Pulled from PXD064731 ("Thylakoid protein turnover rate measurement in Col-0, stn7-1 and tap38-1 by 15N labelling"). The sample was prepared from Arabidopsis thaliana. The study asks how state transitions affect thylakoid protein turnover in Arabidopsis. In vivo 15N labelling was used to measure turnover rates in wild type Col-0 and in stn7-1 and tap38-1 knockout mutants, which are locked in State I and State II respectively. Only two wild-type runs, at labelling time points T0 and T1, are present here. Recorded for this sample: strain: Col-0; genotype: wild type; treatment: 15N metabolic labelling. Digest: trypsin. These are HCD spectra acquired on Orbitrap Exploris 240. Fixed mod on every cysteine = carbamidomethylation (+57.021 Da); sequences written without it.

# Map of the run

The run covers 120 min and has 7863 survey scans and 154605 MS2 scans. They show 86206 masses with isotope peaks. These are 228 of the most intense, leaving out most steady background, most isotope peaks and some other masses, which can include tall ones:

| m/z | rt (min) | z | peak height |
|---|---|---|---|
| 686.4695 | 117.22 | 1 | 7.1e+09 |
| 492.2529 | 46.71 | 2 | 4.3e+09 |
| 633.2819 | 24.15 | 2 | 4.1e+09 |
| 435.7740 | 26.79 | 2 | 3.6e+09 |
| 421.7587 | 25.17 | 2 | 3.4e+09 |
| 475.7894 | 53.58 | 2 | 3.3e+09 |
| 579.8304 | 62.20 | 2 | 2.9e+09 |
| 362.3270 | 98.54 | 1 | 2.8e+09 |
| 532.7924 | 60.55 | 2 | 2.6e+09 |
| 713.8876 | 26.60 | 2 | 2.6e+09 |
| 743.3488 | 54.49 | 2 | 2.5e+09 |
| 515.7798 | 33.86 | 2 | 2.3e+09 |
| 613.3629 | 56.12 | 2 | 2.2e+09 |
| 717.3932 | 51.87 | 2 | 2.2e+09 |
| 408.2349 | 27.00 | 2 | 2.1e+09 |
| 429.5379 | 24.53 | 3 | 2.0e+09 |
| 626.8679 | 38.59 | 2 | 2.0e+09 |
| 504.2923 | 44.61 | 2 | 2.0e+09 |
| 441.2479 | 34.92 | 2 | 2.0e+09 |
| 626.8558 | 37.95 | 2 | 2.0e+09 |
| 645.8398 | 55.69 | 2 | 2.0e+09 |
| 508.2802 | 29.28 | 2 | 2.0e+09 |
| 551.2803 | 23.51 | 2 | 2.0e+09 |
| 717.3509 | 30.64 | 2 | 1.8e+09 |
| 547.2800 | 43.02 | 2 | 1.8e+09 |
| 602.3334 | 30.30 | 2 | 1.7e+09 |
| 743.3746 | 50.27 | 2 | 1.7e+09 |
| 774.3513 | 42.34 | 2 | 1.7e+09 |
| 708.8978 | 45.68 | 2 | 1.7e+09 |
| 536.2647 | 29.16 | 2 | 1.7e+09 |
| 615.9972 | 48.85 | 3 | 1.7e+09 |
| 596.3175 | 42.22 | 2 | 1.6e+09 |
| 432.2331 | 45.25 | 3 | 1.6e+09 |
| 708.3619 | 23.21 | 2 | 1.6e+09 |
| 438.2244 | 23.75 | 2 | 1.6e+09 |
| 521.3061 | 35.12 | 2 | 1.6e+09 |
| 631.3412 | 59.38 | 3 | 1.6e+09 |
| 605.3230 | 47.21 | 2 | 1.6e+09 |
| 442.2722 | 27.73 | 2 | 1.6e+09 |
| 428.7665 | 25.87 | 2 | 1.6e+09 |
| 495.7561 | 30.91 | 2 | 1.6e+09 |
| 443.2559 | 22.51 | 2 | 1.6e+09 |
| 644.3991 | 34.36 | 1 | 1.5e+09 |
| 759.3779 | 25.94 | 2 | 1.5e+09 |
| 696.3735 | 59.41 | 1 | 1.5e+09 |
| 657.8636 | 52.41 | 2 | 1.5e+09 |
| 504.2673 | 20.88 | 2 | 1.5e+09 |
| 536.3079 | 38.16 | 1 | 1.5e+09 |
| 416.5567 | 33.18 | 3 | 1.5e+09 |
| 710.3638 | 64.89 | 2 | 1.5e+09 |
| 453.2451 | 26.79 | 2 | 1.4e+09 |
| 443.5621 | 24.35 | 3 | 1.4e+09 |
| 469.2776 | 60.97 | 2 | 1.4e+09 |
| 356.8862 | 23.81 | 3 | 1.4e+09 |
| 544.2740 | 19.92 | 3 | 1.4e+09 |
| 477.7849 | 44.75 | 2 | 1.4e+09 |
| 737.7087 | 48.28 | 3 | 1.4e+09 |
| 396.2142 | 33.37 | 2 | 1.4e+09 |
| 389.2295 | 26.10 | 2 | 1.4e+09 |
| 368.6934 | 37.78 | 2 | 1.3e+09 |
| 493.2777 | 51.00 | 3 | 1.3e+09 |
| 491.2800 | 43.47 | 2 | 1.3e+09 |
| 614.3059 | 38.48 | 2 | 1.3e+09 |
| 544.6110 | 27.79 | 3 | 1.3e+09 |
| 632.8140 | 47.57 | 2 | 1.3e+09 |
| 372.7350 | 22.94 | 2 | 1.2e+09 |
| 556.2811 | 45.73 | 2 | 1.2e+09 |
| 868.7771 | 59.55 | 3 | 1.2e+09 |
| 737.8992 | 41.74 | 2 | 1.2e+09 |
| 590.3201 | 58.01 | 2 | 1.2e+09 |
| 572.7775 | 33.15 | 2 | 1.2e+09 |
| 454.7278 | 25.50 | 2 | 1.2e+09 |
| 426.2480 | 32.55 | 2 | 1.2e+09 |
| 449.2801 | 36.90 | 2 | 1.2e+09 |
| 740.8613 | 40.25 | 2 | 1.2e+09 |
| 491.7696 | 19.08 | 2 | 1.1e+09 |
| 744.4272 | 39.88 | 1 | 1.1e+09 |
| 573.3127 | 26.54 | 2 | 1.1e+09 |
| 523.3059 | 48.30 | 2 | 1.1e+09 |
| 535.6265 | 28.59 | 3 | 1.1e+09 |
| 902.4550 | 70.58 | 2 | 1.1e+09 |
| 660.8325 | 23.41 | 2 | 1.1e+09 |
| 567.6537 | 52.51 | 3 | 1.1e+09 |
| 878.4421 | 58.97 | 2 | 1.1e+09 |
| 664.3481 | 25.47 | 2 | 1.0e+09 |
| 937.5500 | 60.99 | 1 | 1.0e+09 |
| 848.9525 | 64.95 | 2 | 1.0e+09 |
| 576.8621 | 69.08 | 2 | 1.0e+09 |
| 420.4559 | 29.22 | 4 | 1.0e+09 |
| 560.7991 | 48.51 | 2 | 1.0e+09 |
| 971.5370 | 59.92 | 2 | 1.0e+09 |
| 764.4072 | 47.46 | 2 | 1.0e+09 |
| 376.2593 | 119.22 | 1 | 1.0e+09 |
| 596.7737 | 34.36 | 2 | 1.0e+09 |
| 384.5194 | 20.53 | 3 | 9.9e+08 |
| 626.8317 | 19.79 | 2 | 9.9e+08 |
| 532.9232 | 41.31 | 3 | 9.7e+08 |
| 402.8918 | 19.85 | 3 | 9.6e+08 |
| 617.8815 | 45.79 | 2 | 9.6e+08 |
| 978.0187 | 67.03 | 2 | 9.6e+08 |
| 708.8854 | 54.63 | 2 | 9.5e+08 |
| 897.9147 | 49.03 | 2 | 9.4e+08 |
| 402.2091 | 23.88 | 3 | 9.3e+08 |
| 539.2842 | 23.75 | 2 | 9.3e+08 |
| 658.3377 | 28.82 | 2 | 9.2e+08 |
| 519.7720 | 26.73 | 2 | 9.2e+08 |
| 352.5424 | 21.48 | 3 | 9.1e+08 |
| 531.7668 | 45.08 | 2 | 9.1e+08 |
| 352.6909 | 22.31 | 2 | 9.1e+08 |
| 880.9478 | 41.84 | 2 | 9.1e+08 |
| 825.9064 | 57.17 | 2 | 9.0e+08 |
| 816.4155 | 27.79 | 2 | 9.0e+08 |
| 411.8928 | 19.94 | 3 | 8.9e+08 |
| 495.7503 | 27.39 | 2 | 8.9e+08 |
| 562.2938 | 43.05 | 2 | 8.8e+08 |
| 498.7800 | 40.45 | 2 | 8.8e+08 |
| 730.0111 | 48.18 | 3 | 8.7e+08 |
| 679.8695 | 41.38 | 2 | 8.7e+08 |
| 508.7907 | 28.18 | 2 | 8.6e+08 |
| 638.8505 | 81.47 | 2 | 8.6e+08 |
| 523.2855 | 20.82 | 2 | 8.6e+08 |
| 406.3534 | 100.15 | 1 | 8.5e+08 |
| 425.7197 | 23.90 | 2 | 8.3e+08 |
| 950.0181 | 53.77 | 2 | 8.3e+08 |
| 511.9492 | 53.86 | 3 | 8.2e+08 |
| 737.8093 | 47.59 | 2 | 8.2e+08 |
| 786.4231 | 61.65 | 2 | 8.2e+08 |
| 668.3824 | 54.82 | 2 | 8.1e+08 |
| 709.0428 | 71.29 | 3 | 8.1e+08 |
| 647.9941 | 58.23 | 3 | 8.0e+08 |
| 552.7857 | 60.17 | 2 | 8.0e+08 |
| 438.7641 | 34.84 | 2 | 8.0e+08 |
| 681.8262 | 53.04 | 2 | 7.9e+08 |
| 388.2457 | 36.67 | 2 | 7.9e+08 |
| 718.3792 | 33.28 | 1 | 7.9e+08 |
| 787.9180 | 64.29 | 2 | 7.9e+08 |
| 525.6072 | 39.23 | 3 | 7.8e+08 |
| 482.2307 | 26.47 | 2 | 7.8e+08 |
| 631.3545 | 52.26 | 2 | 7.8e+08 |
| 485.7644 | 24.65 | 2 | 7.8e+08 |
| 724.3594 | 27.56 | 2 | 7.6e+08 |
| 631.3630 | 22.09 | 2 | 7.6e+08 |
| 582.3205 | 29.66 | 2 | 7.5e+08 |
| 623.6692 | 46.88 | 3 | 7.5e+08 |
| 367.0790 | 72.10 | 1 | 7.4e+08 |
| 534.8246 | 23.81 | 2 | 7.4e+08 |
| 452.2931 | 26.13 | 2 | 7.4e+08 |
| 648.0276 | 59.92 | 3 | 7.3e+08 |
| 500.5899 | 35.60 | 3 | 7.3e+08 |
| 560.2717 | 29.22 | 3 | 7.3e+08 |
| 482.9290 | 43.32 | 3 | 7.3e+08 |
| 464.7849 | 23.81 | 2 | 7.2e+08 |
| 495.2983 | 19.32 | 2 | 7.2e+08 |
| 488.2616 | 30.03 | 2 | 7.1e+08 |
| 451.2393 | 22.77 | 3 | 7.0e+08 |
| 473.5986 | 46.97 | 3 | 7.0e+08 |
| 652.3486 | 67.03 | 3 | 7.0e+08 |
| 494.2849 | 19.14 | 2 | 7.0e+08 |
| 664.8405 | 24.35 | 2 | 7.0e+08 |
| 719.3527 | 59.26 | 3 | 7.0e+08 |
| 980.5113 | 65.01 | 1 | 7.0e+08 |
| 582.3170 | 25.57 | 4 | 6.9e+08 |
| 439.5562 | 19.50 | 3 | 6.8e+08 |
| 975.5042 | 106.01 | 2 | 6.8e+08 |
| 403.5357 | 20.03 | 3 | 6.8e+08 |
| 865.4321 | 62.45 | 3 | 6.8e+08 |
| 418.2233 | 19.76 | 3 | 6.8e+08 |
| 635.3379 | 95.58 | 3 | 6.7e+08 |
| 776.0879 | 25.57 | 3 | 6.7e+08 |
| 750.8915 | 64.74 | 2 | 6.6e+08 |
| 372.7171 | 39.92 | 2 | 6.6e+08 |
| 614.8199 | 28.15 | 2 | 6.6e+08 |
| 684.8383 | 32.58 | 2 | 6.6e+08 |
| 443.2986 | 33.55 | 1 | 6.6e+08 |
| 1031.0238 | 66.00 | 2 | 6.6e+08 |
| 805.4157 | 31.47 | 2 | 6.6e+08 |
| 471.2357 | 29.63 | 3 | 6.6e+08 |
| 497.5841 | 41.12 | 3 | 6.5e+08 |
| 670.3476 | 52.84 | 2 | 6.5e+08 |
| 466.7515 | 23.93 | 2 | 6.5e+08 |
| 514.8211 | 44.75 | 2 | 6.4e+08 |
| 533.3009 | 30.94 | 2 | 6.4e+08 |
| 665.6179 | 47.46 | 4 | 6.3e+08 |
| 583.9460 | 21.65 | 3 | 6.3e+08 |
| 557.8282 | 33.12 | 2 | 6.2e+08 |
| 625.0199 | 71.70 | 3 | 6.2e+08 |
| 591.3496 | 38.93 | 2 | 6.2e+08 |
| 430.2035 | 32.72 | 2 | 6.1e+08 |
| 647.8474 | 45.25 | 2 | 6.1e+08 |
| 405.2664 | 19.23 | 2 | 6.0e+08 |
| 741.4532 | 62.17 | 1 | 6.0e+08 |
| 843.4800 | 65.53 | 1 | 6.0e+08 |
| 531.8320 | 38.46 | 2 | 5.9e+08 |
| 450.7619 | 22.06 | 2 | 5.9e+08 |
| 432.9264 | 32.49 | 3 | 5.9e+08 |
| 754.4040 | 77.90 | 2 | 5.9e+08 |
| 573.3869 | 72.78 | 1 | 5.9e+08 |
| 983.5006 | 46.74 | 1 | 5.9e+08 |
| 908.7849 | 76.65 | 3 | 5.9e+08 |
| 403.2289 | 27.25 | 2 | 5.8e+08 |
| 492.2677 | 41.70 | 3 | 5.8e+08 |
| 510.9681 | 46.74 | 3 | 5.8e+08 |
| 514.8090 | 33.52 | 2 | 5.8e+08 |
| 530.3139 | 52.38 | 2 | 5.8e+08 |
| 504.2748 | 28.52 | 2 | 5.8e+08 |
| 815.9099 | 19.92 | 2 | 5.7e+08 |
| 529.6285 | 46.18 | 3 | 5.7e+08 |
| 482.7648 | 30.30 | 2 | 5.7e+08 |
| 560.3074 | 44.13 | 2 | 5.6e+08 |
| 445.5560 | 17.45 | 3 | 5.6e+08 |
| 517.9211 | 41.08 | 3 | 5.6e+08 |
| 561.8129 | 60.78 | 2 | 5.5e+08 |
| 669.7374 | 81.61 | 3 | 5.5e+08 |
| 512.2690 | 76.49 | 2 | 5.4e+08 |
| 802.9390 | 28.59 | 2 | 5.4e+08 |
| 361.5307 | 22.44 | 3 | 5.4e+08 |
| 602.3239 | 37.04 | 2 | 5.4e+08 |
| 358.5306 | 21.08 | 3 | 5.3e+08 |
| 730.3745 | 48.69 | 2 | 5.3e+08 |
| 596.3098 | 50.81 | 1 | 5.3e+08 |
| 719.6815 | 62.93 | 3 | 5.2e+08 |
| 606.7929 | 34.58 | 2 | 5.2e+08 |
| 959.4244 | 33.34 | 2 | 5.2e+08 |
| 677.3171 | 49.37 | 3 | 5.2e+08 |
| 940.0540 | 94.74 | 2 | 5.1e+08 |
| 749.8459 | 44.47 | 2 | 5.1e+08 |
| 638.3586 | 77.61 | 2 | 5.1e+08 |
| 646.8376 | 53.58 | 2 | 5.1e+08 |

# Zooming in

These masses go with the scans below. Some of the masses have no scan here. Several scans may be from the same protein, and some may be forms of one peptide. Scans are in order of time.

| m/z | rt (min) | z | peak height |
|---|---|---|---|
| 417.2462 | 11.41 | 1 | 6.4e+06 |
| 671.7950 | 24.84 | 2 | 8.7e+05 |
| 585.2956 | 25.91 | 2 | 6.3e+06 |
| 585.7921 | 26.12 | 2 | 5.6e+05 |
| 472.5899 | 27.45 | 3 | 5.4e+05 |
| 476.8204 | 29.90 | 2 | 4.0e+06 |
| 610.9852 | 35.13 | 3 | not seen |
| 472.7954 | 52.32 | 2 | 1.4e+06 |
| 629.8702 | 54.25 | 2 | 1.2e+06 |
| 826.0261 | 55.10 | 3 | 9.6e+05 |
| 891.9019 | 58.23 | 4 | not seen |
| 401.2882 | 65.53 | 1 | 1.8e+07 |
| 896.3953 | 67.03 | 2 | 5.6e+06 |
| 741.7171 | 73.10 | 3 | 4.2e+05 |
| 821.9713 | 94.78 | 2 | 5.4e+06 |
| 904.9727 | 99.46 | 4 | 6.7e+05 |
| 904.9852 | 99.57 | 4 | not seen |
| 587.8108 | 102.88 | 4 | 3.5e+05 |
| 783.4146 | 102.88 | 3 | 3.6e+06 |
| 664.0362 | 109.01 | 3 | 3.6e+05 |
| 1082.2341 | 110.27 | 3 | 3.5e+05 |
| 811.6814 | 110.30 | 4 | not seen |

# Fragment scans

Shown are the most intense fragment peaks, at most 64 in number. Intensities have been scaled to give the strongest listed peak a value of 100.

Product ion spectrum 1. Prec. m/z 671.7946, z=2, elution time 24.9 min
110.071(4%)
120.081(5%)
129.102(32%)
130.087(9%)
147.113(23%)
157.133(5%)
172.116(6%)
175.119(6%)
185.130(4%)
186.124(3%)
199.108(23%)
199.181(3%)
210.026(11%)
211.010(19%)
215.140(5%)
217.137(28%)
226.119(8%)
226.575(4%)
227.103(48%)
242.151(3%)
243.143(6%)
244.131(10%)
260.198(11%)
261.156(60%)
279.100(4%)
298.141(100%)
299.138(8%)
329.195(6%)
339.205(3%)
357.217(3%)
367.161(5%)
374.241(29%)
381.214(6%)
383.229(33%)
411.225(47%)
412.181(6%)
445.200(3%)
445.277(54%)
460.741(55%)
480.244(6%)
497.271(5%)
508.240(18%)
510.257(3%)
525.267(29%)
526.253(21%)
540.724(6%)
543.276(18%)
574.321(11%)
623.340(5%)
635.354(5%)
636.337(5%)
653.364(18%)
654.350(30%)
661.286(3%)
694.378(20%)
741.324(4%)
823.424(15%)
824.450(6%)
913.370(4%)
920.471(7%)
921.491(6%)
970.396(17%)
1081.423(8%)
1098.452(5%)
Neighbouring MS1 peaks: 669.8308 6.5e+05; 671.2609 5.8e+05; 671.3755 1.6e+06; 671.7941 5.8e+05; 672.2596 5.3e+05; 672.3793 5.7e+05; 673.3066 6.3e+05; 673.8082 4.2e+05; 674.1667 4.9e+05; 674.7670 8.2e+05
Fragment ions:
147.11,y1
381.21,y3
510.26,y4
741.32,y6
913.37,y8
970.40,y9
1098.45,y10
129.10,y1-18
130.09,y1-17
1081.42,y10-17
540.72,y10-18(2+)
217.14,a2
120.08,immonium F
Assignment: MLQGGDCAESFK
Confidence in the match: probable, 90%
Other contenders: none
From: Phospho-2-dehydro-3-deoxyheptonate aldolase 2, chloroplastic (DHS2, Q00218)

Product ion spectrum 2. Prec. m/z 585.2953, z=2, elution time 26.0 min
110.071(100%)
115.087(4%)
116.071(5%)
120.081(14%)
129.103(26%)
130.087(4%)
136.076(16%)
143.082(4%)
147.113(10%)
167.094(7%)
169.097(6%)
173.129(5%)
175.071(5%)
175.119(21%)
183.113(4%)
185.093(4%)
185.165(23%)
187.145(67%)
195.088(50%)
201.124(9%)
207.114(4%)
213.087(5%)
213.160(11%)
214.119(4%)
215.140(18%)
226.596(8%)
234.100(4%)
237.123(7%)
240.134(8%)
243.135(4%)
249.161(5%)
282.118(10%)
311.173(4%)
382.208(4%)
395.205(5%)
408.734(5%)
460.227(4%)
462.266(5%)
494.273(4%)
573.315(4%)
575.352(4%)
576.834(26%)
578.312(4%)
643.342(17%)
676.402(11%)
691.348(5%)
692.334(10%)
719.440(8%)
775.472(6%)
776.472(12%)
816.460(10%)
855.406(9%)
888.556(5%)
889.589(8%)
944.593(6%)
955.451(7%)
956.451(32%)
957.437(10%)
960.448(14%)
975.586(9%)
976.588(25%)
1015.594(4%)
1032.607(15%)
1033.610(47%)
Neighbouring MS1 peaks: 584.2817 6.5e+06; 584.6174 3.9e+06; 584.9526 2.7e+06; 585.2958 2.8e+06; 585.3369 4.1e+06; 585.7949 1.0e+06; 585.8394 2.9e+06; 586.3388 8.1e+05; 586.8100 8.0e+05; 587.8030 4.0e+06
Fragment ions:
175.12,y1
462.27,y4
955.45,y8
215.14,b2
187.15,a2
136.08,immonium Y
Assignment: TITYNDLSSR
Confidence in the match: probable, 90%
Other contenders: none
From: Phospho-2-dehydro-3-deoxyheptonate aldolase 2, chloroplastic (DHS2, Q00218)

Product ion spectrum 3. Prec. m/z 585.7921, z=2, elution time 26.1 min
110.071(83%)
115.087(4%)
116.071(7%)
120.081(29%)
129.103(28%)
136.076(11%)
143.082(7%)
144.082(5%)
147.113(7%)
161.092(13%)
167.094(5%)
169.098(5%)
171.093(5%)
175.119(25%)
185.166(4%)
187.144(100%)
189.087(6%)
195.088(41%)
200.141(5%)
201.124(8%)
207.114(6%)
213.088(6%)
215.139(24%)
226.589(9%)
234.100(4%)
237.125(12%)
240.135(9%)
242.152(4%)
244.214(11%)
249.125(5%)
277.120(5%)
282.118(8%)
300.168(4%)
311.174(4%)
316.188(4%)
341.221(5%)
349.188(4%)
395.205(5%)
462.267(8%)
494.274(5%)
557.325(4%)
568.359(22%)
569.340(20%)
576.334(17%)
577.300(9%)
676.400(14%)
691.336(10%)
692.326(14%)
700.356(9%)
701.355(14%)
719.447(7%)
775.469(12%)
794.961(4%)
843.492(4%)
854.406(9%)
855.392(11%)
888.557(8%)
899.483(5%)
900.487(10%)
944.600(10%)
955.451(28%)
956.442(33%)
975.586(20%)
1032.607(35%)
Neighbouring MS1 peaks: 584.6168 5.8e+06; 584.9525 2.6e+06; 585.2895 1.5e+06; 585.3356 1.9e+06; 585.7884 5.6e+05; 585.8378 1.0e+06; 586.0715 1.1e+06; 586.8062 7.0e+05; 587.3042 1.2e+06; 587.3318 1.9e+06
Compared with scan 2, this peptide measures about 0.99 Da heavier. The peaks in common include scan 2's b2, y1 and y4. Shifted by that mass: that scan's y8 to 956.44.
Fragment ions:
175.12,y1
349.19,y3
462.27,y4
577.30,y5
692.33,y6
855.39,y7
956.44,y8
215.14,b2
316.19,b3
187.14,a2
136.08,immonium Y
Assignment: TITYN(+0.98)DLSSR
Confidence in the match: probable, 85%
Other contenders: TITYNDLSSR isolated at M+1, unlikely, 15%
From: Phospho-2-dehydro-3-deoxyheptonate aldolase 2, chloroplastic (DHS2, Q00218)

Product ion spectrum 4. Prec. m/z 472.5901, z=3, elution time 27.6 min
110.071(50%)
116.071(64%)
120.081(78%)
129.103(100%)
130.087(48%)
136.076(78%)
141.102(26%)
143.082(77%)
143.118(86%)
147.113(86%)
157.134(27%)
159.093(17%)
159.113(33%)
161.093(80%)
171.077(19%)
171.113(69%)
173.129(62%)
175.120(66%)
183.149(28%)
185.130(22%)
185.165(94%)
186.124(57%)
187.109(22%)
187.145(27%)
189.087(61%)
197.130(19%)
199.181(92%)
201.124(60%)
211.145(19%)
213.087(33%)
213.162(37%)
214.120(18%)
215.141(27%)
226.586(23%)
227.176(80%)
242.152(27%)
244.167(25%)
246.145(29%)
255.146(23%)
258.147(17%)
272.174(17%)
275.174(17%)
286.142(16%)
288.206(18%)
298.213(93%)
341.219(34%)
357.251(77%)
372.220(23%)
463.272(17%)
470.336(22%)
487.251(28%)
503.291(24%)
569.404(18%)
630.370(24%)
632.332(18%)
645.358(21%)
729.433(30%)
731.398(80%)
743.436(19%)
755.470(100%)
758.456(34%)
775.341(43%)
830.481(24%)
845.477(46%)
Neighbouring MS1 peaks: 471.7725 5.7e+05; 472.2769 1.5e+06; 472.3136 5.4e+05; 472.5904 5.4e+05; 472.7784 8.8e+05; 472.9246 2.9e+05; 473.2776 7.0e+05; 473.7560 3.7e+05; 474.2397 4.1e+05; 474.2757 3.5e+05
Fragment ions:
147.11,y1
275.17,y2
487.25,y4
129.10,y1-18
130.09,y1-17
258.15,y2-17
136.08,immonium Y
Assignment: KALQLPDYPDQK
Confidence in the match: probable, 90%
Other contenders: none
From: Phospho-2-dehydro-3-deoxyheptonate aldolase 2, chloroplastic (DHS2, Q00218)

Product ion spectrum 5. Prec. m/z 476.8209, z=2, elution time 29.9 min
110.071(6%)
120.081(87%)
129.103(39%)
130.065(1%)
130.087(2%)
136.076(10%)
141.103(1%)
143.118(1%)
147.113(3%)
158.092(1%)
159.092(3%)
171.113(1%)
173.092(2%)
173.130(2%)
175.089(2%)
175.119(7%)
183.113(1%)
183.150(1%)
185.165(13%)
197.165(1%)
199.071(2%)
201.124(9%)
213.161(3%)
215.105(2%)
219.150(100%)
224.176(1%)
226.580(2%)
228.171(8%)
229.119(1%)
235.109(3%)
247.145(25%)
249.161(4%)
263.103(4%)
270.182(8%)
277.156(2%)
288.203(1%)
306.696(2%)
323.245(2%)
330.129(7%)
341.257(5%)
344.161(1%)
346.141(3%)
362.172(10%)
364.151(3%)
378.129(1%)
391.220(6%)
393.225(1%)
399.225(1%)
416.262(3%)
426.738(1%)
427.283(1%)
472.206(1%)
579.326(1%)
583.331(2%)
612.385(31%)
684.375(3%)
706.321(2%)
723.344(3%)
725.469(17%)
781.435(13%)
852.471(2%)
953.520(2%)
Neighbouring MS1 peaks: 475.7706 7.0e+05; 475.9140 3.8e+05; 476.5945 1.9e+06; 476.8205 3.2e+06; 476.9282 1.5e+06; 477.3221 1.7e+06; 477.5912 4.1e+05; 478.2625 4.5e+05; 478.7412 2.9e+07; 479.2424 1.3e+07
Fragment ions:
175.12,y1
288.20,y2
612.39,y5
306.70,y5(2+)
725.47,y6
427.28,y7(2+)
228.17,b2
341.26,b3
158.09,y1-17
323.25,b3-18
Assignment: VKLPNLIR
Confidence in the match: confident, 99%
Other contenders: none
From: Phospho-2-dehydro-3-deoxyheptonate aldolase 2, chloroplastic (DHS2, Q00218)

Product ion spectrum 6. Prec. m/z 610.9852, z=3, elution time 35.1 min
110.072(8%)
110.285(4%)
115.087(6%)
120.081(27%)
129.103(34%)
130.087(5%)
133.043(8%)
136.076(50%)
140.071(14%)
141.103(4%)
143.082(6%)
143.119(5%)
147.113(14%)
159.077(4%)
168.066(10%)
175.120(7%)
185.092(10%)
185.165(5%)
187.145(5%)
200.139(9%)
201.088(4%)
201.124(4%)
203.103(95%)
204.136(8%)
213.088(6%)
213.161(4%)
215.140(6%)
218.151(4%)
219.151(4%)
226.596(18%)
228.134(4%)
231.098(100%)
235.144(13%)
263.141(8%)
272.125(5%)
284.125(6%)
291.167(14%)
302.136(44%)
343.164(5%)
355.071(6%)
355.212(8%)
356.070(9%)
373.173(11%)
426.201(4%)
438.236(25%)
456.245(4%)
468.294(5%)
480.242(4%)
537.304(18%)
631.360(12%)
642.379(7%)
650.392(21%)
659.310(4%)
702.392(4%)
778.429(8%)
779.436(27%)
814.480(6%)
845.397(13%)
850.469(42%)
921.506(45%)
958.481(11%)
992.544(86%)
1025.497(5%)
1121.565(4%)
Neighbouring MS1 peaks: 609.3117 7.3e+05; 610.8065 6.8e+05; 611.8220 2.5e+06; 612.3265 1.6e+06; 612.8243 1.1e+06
Fragment ions:
147.11,y1
218.15,y2
355.21,y3
468.29,y4
631.36,y5
778.43,y6
1025.50,y8
642.38,b6
129.10,y1-18
130.09,y1-17
200.14,y2-18
201.12,y2-17
438.24,b8-17(2+)
110.07,immonium H
120.08,immonium F
133.04,immonium C(cam)
136.08,immonium Y
779.44,y6 M+1
Assignment: KITELGYSCFYIHAK isolated at M+1
Confidence in the match: confident, 98%
Other contenders: none
From: DEAD-box ATP-dependent RNA helicase 6 (RH6, Q94BV4) (or a close relative)

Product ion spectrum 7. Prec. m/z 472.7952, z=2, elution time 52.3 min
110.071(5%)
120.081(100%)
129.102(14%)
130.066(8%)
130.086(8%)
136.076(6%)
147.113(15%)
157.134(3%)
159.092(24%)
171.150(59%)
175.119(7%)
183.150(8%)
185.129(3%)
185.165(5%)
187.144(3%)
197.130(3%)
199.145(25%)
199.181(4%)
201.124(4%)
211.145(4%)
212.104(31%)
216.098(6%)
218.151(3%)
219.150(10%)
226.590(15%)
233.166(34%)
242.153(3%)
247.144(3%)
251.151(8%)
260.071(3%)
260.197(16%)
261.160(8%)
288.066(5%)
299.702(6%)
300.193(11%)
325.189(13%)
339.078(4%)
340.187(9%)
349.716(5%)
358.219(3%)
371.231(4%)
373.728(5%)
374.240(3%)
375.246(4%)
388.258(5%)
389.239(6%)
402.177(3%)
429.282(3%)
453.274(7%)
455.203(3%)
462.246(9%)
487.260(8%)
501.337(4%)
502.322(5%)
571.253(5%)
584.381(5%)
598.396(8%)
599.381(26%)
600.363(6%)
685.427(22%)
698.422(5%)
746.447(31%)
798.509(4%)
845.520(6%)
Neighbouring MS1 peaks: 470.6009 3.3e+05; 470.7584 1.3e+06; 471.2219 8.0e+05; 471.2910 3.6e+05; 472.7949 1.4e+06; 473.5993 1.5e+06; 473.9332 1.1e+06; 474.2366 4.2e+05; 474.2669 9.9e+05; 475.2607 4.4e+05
Fragment ions:
147.11,y1
260.20,y2
389.24,y3
502.32,y4
599.38,y5
300.19,y5(2+)
746.45,y6
373.73,y6(2+)
845.52,y7
199.15,b2
129.10,y1-18
130.09,y1-17
371.23,y3-18
171.15,a2
183.15,internal PL-28
211.15,internal PL
219.15,internal VF-28
247.14,internal VF
340.19,internal PLE
453.27,internal PLEL
487.26,internal FPLE
120.08,immonium F
Assignment: VVFPLELK
Confidence in the match: confident, 99%
Other contenders: none
From: Ubiquitin carboxyl-terminal hydrolase 3 (UBP3, O24454) (or a close relative)

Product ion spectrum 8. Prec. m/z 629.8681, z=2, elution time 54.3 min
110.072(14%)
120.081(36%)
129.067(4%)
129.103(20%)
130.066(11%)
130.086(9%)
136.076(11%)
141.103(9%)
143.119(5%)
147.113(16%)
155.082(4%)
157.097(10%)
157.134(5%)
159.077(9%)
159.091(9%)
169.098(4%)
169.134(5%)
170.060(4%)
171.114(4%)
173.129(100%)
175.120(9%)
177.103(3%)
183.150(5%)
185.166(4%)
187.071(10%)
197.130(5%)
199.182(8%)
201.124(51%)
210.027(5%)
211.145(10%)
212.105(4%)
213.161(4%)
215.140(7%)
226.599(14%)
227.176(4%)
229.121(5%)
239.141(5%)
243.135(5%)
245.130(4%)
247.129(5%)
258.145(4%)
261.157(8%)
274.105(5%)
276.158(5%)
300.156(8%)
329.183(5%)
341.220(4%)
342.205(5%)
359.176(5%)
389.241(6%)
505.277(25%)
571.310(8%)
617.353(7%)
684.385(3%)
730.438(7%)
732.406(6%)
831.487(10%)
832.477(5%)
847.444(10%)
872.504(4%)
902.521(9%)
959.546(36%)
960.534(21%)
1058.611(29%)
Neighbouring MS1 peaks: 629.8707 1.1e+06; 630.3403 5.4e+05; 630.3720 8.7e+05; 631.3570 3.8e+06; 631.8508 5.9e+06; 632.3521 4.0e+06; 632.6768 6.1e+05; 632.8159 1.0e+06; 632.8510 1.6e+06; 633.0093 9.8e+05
Fragment ions:
147.11,y1
276.16,y2
389.24,y3
617.35,y5
730.44,y6
831.49,y7
902.52,y8
959.55,y9
1058.61,y10
201.12,b2
129.10,y1-18
130.09,y1-17
258.15,y2-18
173.13,a2
129.07,internal GA
157.10,internal VG
185.17,internal IV-28
197.13,internal TL-18
213.16,internal IV
215.14,internal TL
229.12,internal EV
243.14,internal LE
329.18,internal VGAT
341.22,internal IVGA
342.21,internal LEV
Assignment: SIVGATLEVIQ(+0.98)K
Confidence in the match: confident, 99%
Other contenders: none
From: Large ribosomal subunit protein eL24y (RPL24B, P38666) (or a close relative)

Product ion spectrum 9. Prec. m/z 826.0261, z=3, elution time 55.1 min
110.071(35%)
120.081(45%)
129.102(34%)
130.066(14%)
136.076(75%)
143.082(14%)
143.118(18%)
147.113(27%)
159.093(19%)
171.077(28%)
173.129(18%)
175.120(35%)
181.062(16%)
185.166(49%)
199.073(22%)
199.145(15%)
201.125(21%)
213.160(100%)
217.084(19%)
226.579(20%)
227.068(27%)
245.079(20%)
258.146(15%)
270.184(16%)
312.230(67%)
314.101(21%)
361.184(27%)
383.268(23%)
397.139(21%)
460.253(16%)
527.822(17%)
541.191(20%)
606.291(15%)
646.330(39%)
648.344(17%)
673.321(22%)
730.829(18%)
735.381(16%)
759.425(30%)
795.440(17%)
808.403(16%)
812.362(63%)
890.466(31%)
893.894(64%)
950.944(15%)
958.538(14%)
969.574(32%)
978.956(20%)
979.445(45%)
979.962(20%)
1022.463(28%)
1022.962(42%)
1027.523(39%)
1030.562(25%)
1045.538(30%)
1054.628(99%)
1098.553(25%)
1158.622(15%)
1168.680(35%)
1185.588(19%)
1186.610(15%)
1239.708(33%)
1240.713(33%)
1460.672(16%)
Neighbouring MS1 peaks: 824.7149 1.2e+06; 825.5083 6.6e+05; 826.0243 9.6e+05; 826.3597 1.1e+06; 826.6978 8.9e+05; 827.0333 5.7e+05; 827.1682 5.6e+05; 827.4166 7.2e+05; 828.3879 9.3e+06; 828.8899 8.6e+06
Fragment ions:
175.12,y1
361.18,y3
460.25,y4
646.33,y5
759.43,y6
890.47,y7
1027.52,y8
1098.55,y9
1185.59,y10
673.32,y11(2+)
1460.67,y12
730.83,y12(2+)
812.36,y13(2+)
893.89,y14(2+)
978.96,y16(2+)
1022.46,y17(2+)
245.08,b2
227.07,b2-18
314.10,b3-18
217.08,a2
258.15,internal SGL
110.07,immonium H
136.08,immonium Y
159.09,immonium W
1022.96,y17(2+) M+1
Assignment: EDSTSGLYYDCSAHMLWVGER
Confidence in the match: confident, 99%
Other contenders: none
From: Phospho-2-dehydro-3-deoxyheptonate aldolase 2, chloroplastic (DHS2, Q00218)
Apparently also in the isolation window: VLVVANPANTNALILK/2 at m/z 825.51, with y1 147.11, b2 213.16, b3 312.23, y10 1054.63, y11 1168.68, y12 1239.71

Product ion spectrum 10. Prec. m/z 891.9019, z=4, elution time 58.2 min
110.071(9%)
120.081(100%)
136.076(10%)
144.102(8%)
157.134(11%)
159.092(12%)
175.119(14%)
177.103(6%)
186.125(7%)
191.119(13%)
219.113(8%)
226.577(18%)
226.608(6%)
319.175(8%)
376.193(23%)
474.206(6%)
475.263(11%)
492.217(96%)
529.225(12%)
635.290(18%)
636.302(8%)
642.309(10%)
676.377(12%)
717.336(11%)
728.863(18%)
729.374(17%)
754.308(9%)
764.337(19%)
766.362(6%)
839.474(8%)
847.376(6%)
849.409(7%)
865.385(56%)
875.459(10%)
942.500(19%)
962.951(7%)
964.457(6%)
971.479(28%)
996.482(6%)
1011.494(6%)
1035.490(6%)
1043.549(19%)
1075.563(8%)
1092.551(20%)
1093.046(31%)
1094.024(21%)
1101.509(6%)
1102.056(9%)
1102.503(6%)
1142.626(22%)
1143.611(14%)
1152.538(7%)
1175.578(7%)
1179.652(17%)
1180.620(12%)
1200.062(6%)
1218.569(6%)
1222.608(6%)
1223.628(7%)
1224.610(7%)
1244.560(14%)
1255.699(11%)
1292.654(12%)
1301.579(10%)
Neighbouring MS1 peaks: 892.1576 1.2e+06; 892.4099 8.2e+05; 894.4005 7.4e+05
Fragment ions:
175.12,y1
319.18,y3
376.19,y4
475.26,y5
635.29,y6
764.34,y7
865.39,y8
964.46,y9
219.11,b2
717.34,b6
847.38,y8-18
191.12,a2
110.07,immonium H
120.08,immonium F
Assignment: AFFDVHDQEGSFPGGVHLEMTGQNVTECVGGSR
Confidence in the match: probable, 90%
Other contenders: none
From: Phospho-2-dehydro-3-deoxyheptonate aldolase 2, chloroplastic (DHS2, Q00218)

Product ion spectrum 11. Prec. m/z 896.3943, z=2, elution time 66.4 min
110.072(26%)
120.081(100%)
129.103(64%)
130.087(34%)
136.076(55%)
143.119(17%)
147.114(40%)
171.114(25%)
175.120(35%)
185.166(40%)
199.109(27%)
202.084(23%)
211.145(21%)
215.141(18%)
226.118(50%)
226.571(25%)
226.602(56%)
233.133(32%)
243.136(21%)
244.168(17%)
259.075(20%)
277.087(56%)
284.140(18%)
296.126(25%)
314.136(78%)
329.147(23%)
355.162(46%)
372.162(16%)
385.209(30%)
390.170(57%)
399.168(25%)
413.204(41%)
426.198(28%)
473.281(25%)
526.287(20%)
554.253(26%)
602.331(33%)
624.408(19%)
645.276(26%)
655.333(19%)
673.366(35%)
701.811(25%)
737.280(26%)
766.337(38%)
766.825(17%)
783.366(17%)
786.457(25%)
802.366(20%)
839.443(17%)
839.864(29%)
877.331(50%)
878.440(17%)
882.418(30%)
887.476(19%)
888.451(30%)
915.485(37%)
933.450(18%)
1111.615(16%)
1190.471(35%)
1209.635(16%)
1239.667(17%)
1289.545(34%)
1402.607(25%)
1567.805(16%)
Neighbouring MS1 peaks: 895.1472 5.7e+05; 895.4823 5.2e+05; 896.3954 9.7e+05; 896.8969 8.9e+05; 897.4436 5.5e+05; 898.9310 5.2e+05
Fragment ions: none
Assignment: no confident match

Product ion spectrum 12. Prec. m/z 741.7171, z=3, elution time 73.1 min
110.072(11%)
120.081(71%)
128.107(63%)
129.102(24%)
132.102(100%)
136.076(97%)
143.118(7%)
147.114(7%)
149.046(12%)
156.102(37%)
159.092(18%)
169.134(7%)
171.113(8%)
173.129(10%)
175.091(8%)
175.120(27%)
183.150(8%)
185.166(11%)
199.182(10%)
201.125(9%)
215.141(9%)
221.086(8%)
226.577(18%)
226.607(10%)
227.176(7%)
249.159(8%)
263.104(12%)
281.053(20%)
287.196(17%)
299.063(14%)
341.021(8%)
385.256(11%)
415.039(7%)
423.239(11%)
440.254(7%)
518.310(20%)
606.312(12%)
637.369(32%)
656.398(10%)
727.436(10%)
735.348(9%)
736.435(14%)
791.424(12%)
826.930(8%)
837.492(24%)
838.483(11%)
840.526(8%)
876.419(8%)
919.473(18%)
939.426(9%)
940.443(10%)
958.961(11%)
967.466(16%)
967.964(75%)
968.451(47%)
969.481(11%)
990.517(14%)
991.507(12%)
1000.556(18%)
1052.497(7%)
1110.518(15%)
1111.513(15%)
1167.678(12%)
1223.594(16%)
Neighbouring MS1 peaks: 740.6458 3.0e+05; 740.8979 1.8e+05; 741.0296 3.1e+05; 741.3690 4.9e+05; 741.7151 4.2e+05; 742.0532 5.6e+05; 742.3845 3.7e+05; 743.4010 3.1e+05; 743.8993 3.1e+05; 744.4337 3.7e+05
Fragment ions:
175.12,y1
423.24,y3
637.37,y5
736.44,y6
837.49,y7
1000.56,y8
991.51,y16(2+)
876.42,b7
1110.52,b9
1223.59,b10
518.31,y4-18
735.35,b12-18(2+)
120.08,immonium F
136.08,immonium Y
1111.51,b9 M+1
Assignment: KLFEDNEYALYTVTLFTR
Confidence in the match: probable, 90%
Other contenders: none
From: V-type proton ATPase subunit C (VHA-C, Q9SDS7)

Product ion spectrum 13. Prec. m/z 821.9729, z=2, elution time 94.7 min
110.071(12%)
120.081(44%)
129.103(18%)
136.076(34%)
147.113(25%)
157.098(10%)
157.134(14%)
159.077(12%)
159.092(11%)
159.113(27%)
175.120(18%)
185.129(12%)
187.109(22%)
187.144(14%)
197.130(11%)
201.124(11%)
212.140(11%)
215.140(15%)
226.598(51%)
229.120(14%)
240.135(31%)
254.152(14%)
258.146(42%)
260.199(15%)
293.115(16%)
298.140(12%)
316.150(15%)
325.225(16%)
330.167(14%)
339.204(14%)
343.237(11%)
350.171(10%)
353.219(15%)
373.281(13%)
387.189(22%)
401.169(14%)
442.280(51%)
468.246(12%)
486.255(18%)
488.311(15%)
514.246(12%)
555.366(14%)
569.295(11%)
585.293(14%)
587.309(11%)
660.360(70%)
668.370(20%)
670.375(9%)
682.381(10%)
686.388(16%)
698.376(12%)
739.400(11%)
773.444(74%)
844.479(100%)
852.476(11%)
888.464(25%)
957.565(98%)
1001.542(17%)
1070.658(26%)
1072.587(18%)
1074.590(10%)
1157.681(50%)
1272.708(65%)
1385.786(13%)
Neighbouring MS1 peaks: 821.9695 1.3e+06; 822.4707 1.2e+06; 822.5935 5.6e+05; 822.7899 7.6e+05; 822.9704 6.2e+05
Fragment ions:
147.11,y1
260.20,y2
373.28,y3
488.31,y4
660.36,y6
773.44,y7
844.48,y8
957.57,y9
1070.66,y10
1157.68,y11
1272.71,y12
1385.79,y13
157.10,b2
258.15,b3
486.26,b5
240.14,b3-18
353.22,b4-18
468.25,b5-18
668.37,b7-18
852.48,b9-18
129.10,a2
157.13,internal LA-28
159.08,internal GT
185.13,internal LA
187.14,internal TL-28
197.13,internal TL-18
201.12,internal SL
215.14,internal TL
229.12,internal LD
298.14,internal LDS-18
316.15,internal LDS
330.17,internal TLD
387.19,internal GTLD
401.17,internal LGDD
Assignment: VGTLDSLLALGDDLLK
Confidence in the match: confident, 99%
Other contenders: none
From: V-type proton ATPase subunit C (VHA-C, Q9SDS7)

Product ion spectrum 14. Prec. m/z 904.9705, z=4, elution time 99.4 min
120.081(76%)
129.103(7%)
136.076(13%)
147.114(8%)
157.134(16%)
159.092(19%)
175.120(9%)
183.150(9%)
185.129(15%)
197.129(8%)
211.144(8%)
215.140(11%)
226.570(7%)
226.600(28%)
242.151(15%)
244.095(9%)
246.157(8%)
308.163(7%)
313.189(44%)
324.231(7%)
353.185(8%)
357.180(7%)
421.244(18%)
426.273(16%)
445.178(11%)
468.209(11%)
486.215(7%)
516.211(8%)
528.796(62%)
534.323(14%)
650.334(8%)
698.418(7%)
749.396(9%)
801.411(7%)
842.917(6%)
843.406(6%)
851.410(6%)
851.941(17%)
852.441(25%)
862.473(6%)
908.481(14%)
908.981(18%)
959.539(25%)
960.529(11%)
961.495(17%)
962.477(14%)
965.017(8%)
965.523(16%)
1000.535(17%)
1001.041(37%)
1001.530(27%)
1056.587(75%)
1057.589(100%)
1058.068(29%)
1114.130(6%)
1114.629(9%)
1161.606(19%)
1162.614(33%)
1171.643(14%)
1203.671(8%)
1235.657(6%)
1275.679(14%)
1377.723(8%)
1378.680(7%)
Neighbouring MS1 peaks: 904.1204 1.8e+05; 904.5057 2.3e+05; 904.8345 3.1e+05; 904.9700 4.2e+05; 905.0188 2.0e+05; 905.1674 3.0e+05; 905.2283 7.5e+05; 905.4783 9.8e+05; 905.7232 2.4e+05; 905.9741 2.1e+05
Fragment ions:
175.12,y1
246.16,y2
650.33,y6
749.40,y7
862.47,y8
959.54,y9
1056.59,y10
528.80,y10(2+)
1203.67,y11
1377.72,y13
185.13,b2
313.19,b3
426.27,b4
801.41,b7
843.41,b15(2+)
851.94,y16-17(2+)
908.48,y17-17(2+)
1001.04,y19-18(2+)
1001.53,y19-17(2+)
157.13,a2
183.15,internal LP-28
197.13,internal TL-18
211.14,internal LP
215.14,internal TL
242.15,internal LQ
244.10,internal DQ
120.08,immonium F
136.08,immonium Y
852.44,y16-17(2+) M+1
908.98,y17-17(2+) M+1
Assignment: ALQLPDYPDQKDVDSVLQTLSSFPPIVFAGEAR
Confidence in the match: probable, 90%
Other contenders: none
From: Phospho-2-dehydro-3-deoxyheptonate aldolase 2, chloroplastic (DHS2, Q00218)

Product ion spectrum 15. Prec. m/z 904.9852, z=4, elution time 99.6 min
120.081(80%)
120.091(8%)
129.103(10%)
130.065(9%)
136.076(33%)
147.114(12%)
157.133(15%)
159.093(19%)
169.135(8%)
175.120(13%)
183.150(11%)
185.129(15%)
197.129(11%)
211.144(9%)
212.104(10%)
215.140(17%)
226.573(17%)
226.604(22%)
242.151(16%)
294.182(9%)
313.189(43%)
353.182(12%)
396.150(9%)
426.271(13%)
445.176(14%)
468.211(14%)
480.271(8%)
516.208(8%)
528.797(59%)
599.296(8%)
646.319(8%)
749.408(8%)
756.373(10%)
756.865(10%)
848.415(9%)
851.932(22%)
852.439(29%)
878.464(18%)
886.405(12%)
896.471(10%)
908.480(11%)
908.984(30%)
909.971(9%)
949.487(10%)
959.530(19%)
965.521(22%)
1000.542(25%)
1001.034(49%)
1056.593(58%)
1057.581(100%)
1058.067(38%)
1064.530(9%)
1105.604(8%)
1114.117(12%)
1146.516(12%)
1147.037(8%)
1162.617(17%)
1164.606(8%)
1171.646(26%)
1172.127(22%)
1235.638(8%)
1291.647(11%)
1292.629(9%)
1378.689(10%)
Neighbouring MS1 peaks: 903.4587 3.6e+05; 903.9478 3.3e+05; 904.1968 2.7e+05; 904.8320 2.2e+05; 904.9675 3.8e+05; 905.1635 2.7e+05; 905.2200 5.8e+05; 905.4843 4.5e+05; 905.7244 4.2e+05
The same precursor as scan 14 and at about the same time. Shared peaks include that scan's b2, b3, b4, y1, y7, y9, y10 and y10(2+).
Fragment ions:
175.12,y1
749.41,y7
959.53,y9
480.27,y9(2+)
1056.59,y10
528.80,y10(2+)
1064.53,y29(3+)
185.13,b2
313.19,b3
426.27,b4
949.49,b17(2+)
908.48,y17-17(2+)
1001.03,y19-18(2+)
157.13,a2
120.08,immonium F
136.08,immonium Y
Assignment: ALQLPDYPDQKDVDSVLQTLSSFPPIVFAGEAR
Confidence in the match: probable, 90%
Other contenders: none
From: Phospho-2-dehydro-3-deoxyheptonate aldolase 2, chloroplastic (DHS2, Q00218)

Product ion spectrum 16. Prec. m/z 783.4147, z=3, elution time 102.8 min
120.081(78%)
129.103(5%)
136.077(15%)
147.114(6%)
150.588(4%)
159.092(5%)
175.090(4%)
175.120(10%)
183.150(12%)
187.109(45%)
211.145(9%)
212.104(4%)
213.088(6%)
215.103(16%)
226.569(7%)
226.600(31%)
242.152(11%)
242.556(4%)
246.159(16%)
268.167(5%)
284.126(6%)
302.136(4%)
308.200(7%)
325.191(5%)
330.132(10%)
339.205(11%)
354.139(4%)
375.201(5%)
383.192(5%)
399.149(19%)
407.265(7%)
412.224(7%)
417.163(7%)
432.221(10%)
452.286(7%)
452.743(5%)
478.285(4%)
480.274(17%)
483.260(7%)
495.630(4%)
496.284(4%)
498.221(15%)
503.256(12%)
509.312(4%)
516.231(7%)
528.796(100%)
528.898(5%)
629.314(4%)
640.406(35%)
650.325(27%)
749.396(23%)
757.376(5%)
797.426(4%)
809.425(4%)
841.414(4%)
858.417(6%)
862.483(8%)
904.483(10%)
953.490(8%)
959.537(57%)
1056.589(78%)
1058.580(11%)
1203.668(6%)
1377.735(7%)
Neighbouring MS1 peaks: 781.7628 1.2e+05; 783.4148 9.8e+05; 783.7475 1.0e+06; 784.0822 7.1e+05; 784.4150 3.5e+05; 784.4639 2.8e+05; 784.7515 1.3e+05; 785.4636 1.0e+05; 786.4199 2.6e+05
Against scan 14, the neutral mass is about 1268.63 Da lighter. The peaks in common include scan 14's y6, y7, y8, y9, y10, y10(2+), y11 and y13.
Fragment ions:
175.12,y1
246.16,y2
375.20,y3
432.22,y4
503.26,y5
650.33,y6
749.40,y7
862.48,y8
959.54,y9
480.27,y9(2+)
1056.59,y10
528.80,y10(2+)
1203.67,y11
1377.74,y13
215.10,b2
330.13,b3
417.16,b4
516.23,b5
629.31,b6
757.38,b7
858.42,b8
399.15,b4-18
498.22,b5-18
953.49,b9-18
187.11,a2
302.14,a3
183.15,internal PI-28
211.15,internal PI
242.15,internal LQ
308.20,internal PPI
407.27,internal PPIV
120.08,immonium F
Assignment: DVDSVLQTLSSFPPIVFAGEAR
Confidence in the match: confident, 99%
Other contenders: none
From: Phospho-2-dehydro-3-deoxyheptonate aldolase 2, chloroplastic (DHS2, Q00218)

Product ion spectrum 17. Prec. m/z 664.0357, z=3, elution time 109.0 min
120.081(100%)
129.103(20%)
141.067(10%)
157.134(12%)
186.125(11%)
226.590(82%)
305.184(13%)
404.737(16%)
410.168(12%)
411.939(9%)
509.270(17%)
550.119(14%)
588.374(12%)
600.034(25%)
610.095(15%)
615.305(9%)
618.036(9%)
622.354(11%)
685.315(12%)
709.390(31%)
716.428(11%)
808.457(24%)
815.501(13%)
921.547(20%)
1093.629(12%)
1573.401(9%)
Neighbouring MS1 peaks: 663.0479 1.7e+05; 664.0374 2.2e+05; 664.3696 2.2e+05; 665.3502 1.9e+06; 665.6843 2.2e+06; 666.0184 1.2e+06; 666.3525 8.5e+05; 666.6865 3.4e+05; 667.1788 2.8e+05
Fragment ions:
509.27,y4
622.35,y5
709.39,y6
808.46,y7
404.74,y7(2+)
921.55,y8
1093.63,y10
685.32,b8
129.10,y1-18
410.17,b5-18
120.08,immonium F
Assignment: DGPSAGVTLVTALVSLFSQK
Confidence in the match: probable, 90%
Other contenders: none
From: Lon protease homolog 2, peroxisomal (LON2, O64948)

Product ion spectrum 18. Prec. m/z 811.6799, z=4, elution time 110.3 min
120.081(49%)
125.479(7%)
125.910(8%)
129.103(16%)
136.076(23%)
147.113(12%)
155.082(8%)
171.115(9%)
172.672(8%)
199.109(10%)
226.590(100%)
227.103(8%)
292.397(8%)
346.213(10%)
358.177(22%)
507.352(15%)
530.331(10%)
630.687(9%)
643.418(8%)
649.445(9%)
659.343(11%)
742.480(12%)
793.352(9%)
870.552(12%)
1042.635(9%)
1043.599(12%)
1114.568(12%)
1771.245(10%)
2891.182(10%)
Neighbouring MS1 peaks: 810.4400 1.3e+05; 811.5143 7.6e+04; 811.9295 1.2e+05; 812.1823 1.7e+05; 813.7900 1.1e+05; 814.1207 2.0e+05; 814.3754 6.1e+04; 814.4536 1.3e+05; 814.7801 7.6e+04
Fragment ions:
147.11,y1
346.21,y3
530.33,y5
643.42,y6
742.48,y7
870.55,y9
1042.64,y11
171.12,b2
1114.57,b11
129.10,y1-18
Assignment: LGSGETLDDILTSMNQVAEGVATAGAVIALAQK
Confidence in the match: probable, 90%
Other contenders: none
From: Glycerol-3-phosphate dehydrogenase [NAD(+)] 2, chloroplastic (GLY1, Q949Q0)

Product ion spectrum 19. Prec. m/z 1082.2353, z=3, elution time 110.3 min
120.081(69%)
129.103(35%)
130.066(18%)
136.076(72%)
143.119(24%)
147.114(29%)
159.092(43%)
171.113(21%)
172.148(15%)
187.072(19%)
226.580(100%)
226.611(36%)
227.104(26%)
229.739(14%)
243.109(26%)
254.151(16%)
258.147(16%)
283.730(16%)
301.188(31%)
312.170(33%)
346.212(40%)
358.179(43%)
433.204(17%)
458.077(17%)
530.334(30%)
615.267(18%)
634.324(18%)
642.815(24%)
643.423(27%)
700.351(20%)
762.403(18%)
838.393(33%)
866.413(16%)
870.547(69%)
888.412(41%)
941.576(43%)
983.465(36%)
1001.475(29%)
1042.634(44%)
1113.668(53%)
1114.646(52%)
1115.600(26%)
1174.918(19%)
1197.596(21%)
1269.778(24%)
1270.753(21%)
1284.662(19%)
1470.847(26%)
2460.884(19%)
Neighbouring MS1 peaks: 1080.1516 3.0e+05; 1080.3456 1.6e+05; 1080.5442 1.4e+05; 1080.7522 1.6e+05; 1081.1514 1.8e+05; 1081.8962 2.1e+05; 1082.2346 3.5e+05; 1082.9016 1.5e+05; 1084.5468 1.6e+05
Fragment ions:
147.11,y1
346.21,y3
530.33,y5
643.42,y6
870.55,y9
941.58,y10
1042.63,y11
1113.67,y12
1269.78,y14
171.11,b2
258.15,b3
888.41,b9
1001.48,b10
129.10,y1-18
1284.66,y26-18(2+)
983.47,b10-18
1197.60,b12-18
143.12,a2
Assignment: LGSGETLDDILTSMNQVAEGVATAGAVIALAQK isolated at M+1
Confidence in the match: probable, 85%
Other contenders: none
From: Glycerol-3-phosphate dehydrogenase [NAD(+)] 2, chloroplastic (GLY1, Q949Q0)

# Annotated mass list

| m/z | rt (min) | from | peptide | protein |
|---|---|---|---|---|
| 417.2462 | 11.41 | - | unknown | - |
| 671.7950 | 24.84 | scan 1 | MLQGGDCAESFK | DHS2 |
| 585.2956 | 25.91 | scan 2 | TITYNDLSSR | DHS2 |
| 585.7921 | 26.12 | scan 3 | TITYN(+0.98)DLSSR | DHS2 |
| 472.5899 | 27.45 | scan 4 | KALQLPDYPDQK | DHS2 |
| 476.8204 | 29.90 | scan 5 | VKLPNLIR | DHS2 |
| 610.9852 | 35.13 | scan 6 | KITELGYSCFYIHAK isolated at M+1 | RH6 (or a close relative) |
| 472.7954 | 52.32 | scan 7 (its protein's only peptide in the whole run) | VVFPLELK | UBP3 (or a close relative) (rests on one peptide) |
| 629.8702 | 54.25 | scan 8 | SIVGATLEVIQ(+0.98)K | RPL24B (or a close relative) |
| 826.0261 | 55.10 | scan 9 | EDSTSGLYYDCSAHMLWVGER | DHS2 |
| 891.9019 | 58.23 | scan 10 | AFFDVHDQEGSFPGGVHLEMTGQNVTECVGGSR | DHS2 |
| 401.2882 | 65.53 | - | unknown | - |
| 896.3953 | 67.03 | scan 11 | unknown | - |
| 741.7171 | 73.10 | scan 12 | KLFEDNEYALYTVTLFTR | VHA-C |
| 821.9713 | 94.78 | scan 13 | VGTLDSLLALGDDLLK | VHA-C |
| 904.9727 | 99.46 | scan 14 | ALQLPDYPDQKDVDSVLQTLSSFPPIVFAGEAR | DHS2 |
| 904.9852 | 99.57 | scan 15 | ALQLPDYPDQKDVDSVLQTLSSFPPIVFAGEAR | DHS2 |
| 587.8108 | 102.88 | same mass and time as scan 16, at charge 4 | DVDSVLQTLSSFPPIVFAGEAR | DHS2 |
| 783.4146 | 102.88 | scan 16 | DVDSVLQTLSSFPPIVFAGEAR | DHS2 |
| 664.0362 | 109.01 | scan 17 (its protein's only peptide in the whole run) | DGPSAGVTLVTALVSLFSQK | LON2 (rests on one peptide) |
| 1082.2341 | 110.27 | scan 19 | LGSGETLDDILTSMNQVAEGVATAGAVIALAQK isolated at M+1 | GLY1 |
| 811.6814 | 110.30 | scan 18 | LGSGETLDDILTSMNQVAEGVATAGAVIALAQK | GLY1 |

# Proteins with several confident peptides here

- Scans 1, 2, 3, 4, 5, 9, 10, 14, 15 and 16: 8 peptides of Phospho-2-dehydro-3-deoxyheptonate aldolase 2, chloroplastic (DHS2, Q00218). These scans cover residues 61-94, 110-121, 295-315, 376-383 and 424-466 of its 507 residues.
- Scans 12 and 13: 2 peptides of V-type proton ATPase subunit C (VHA-C, Q9SDS7). These scans cover residues 46-61 and 214-231 of its 375 residues.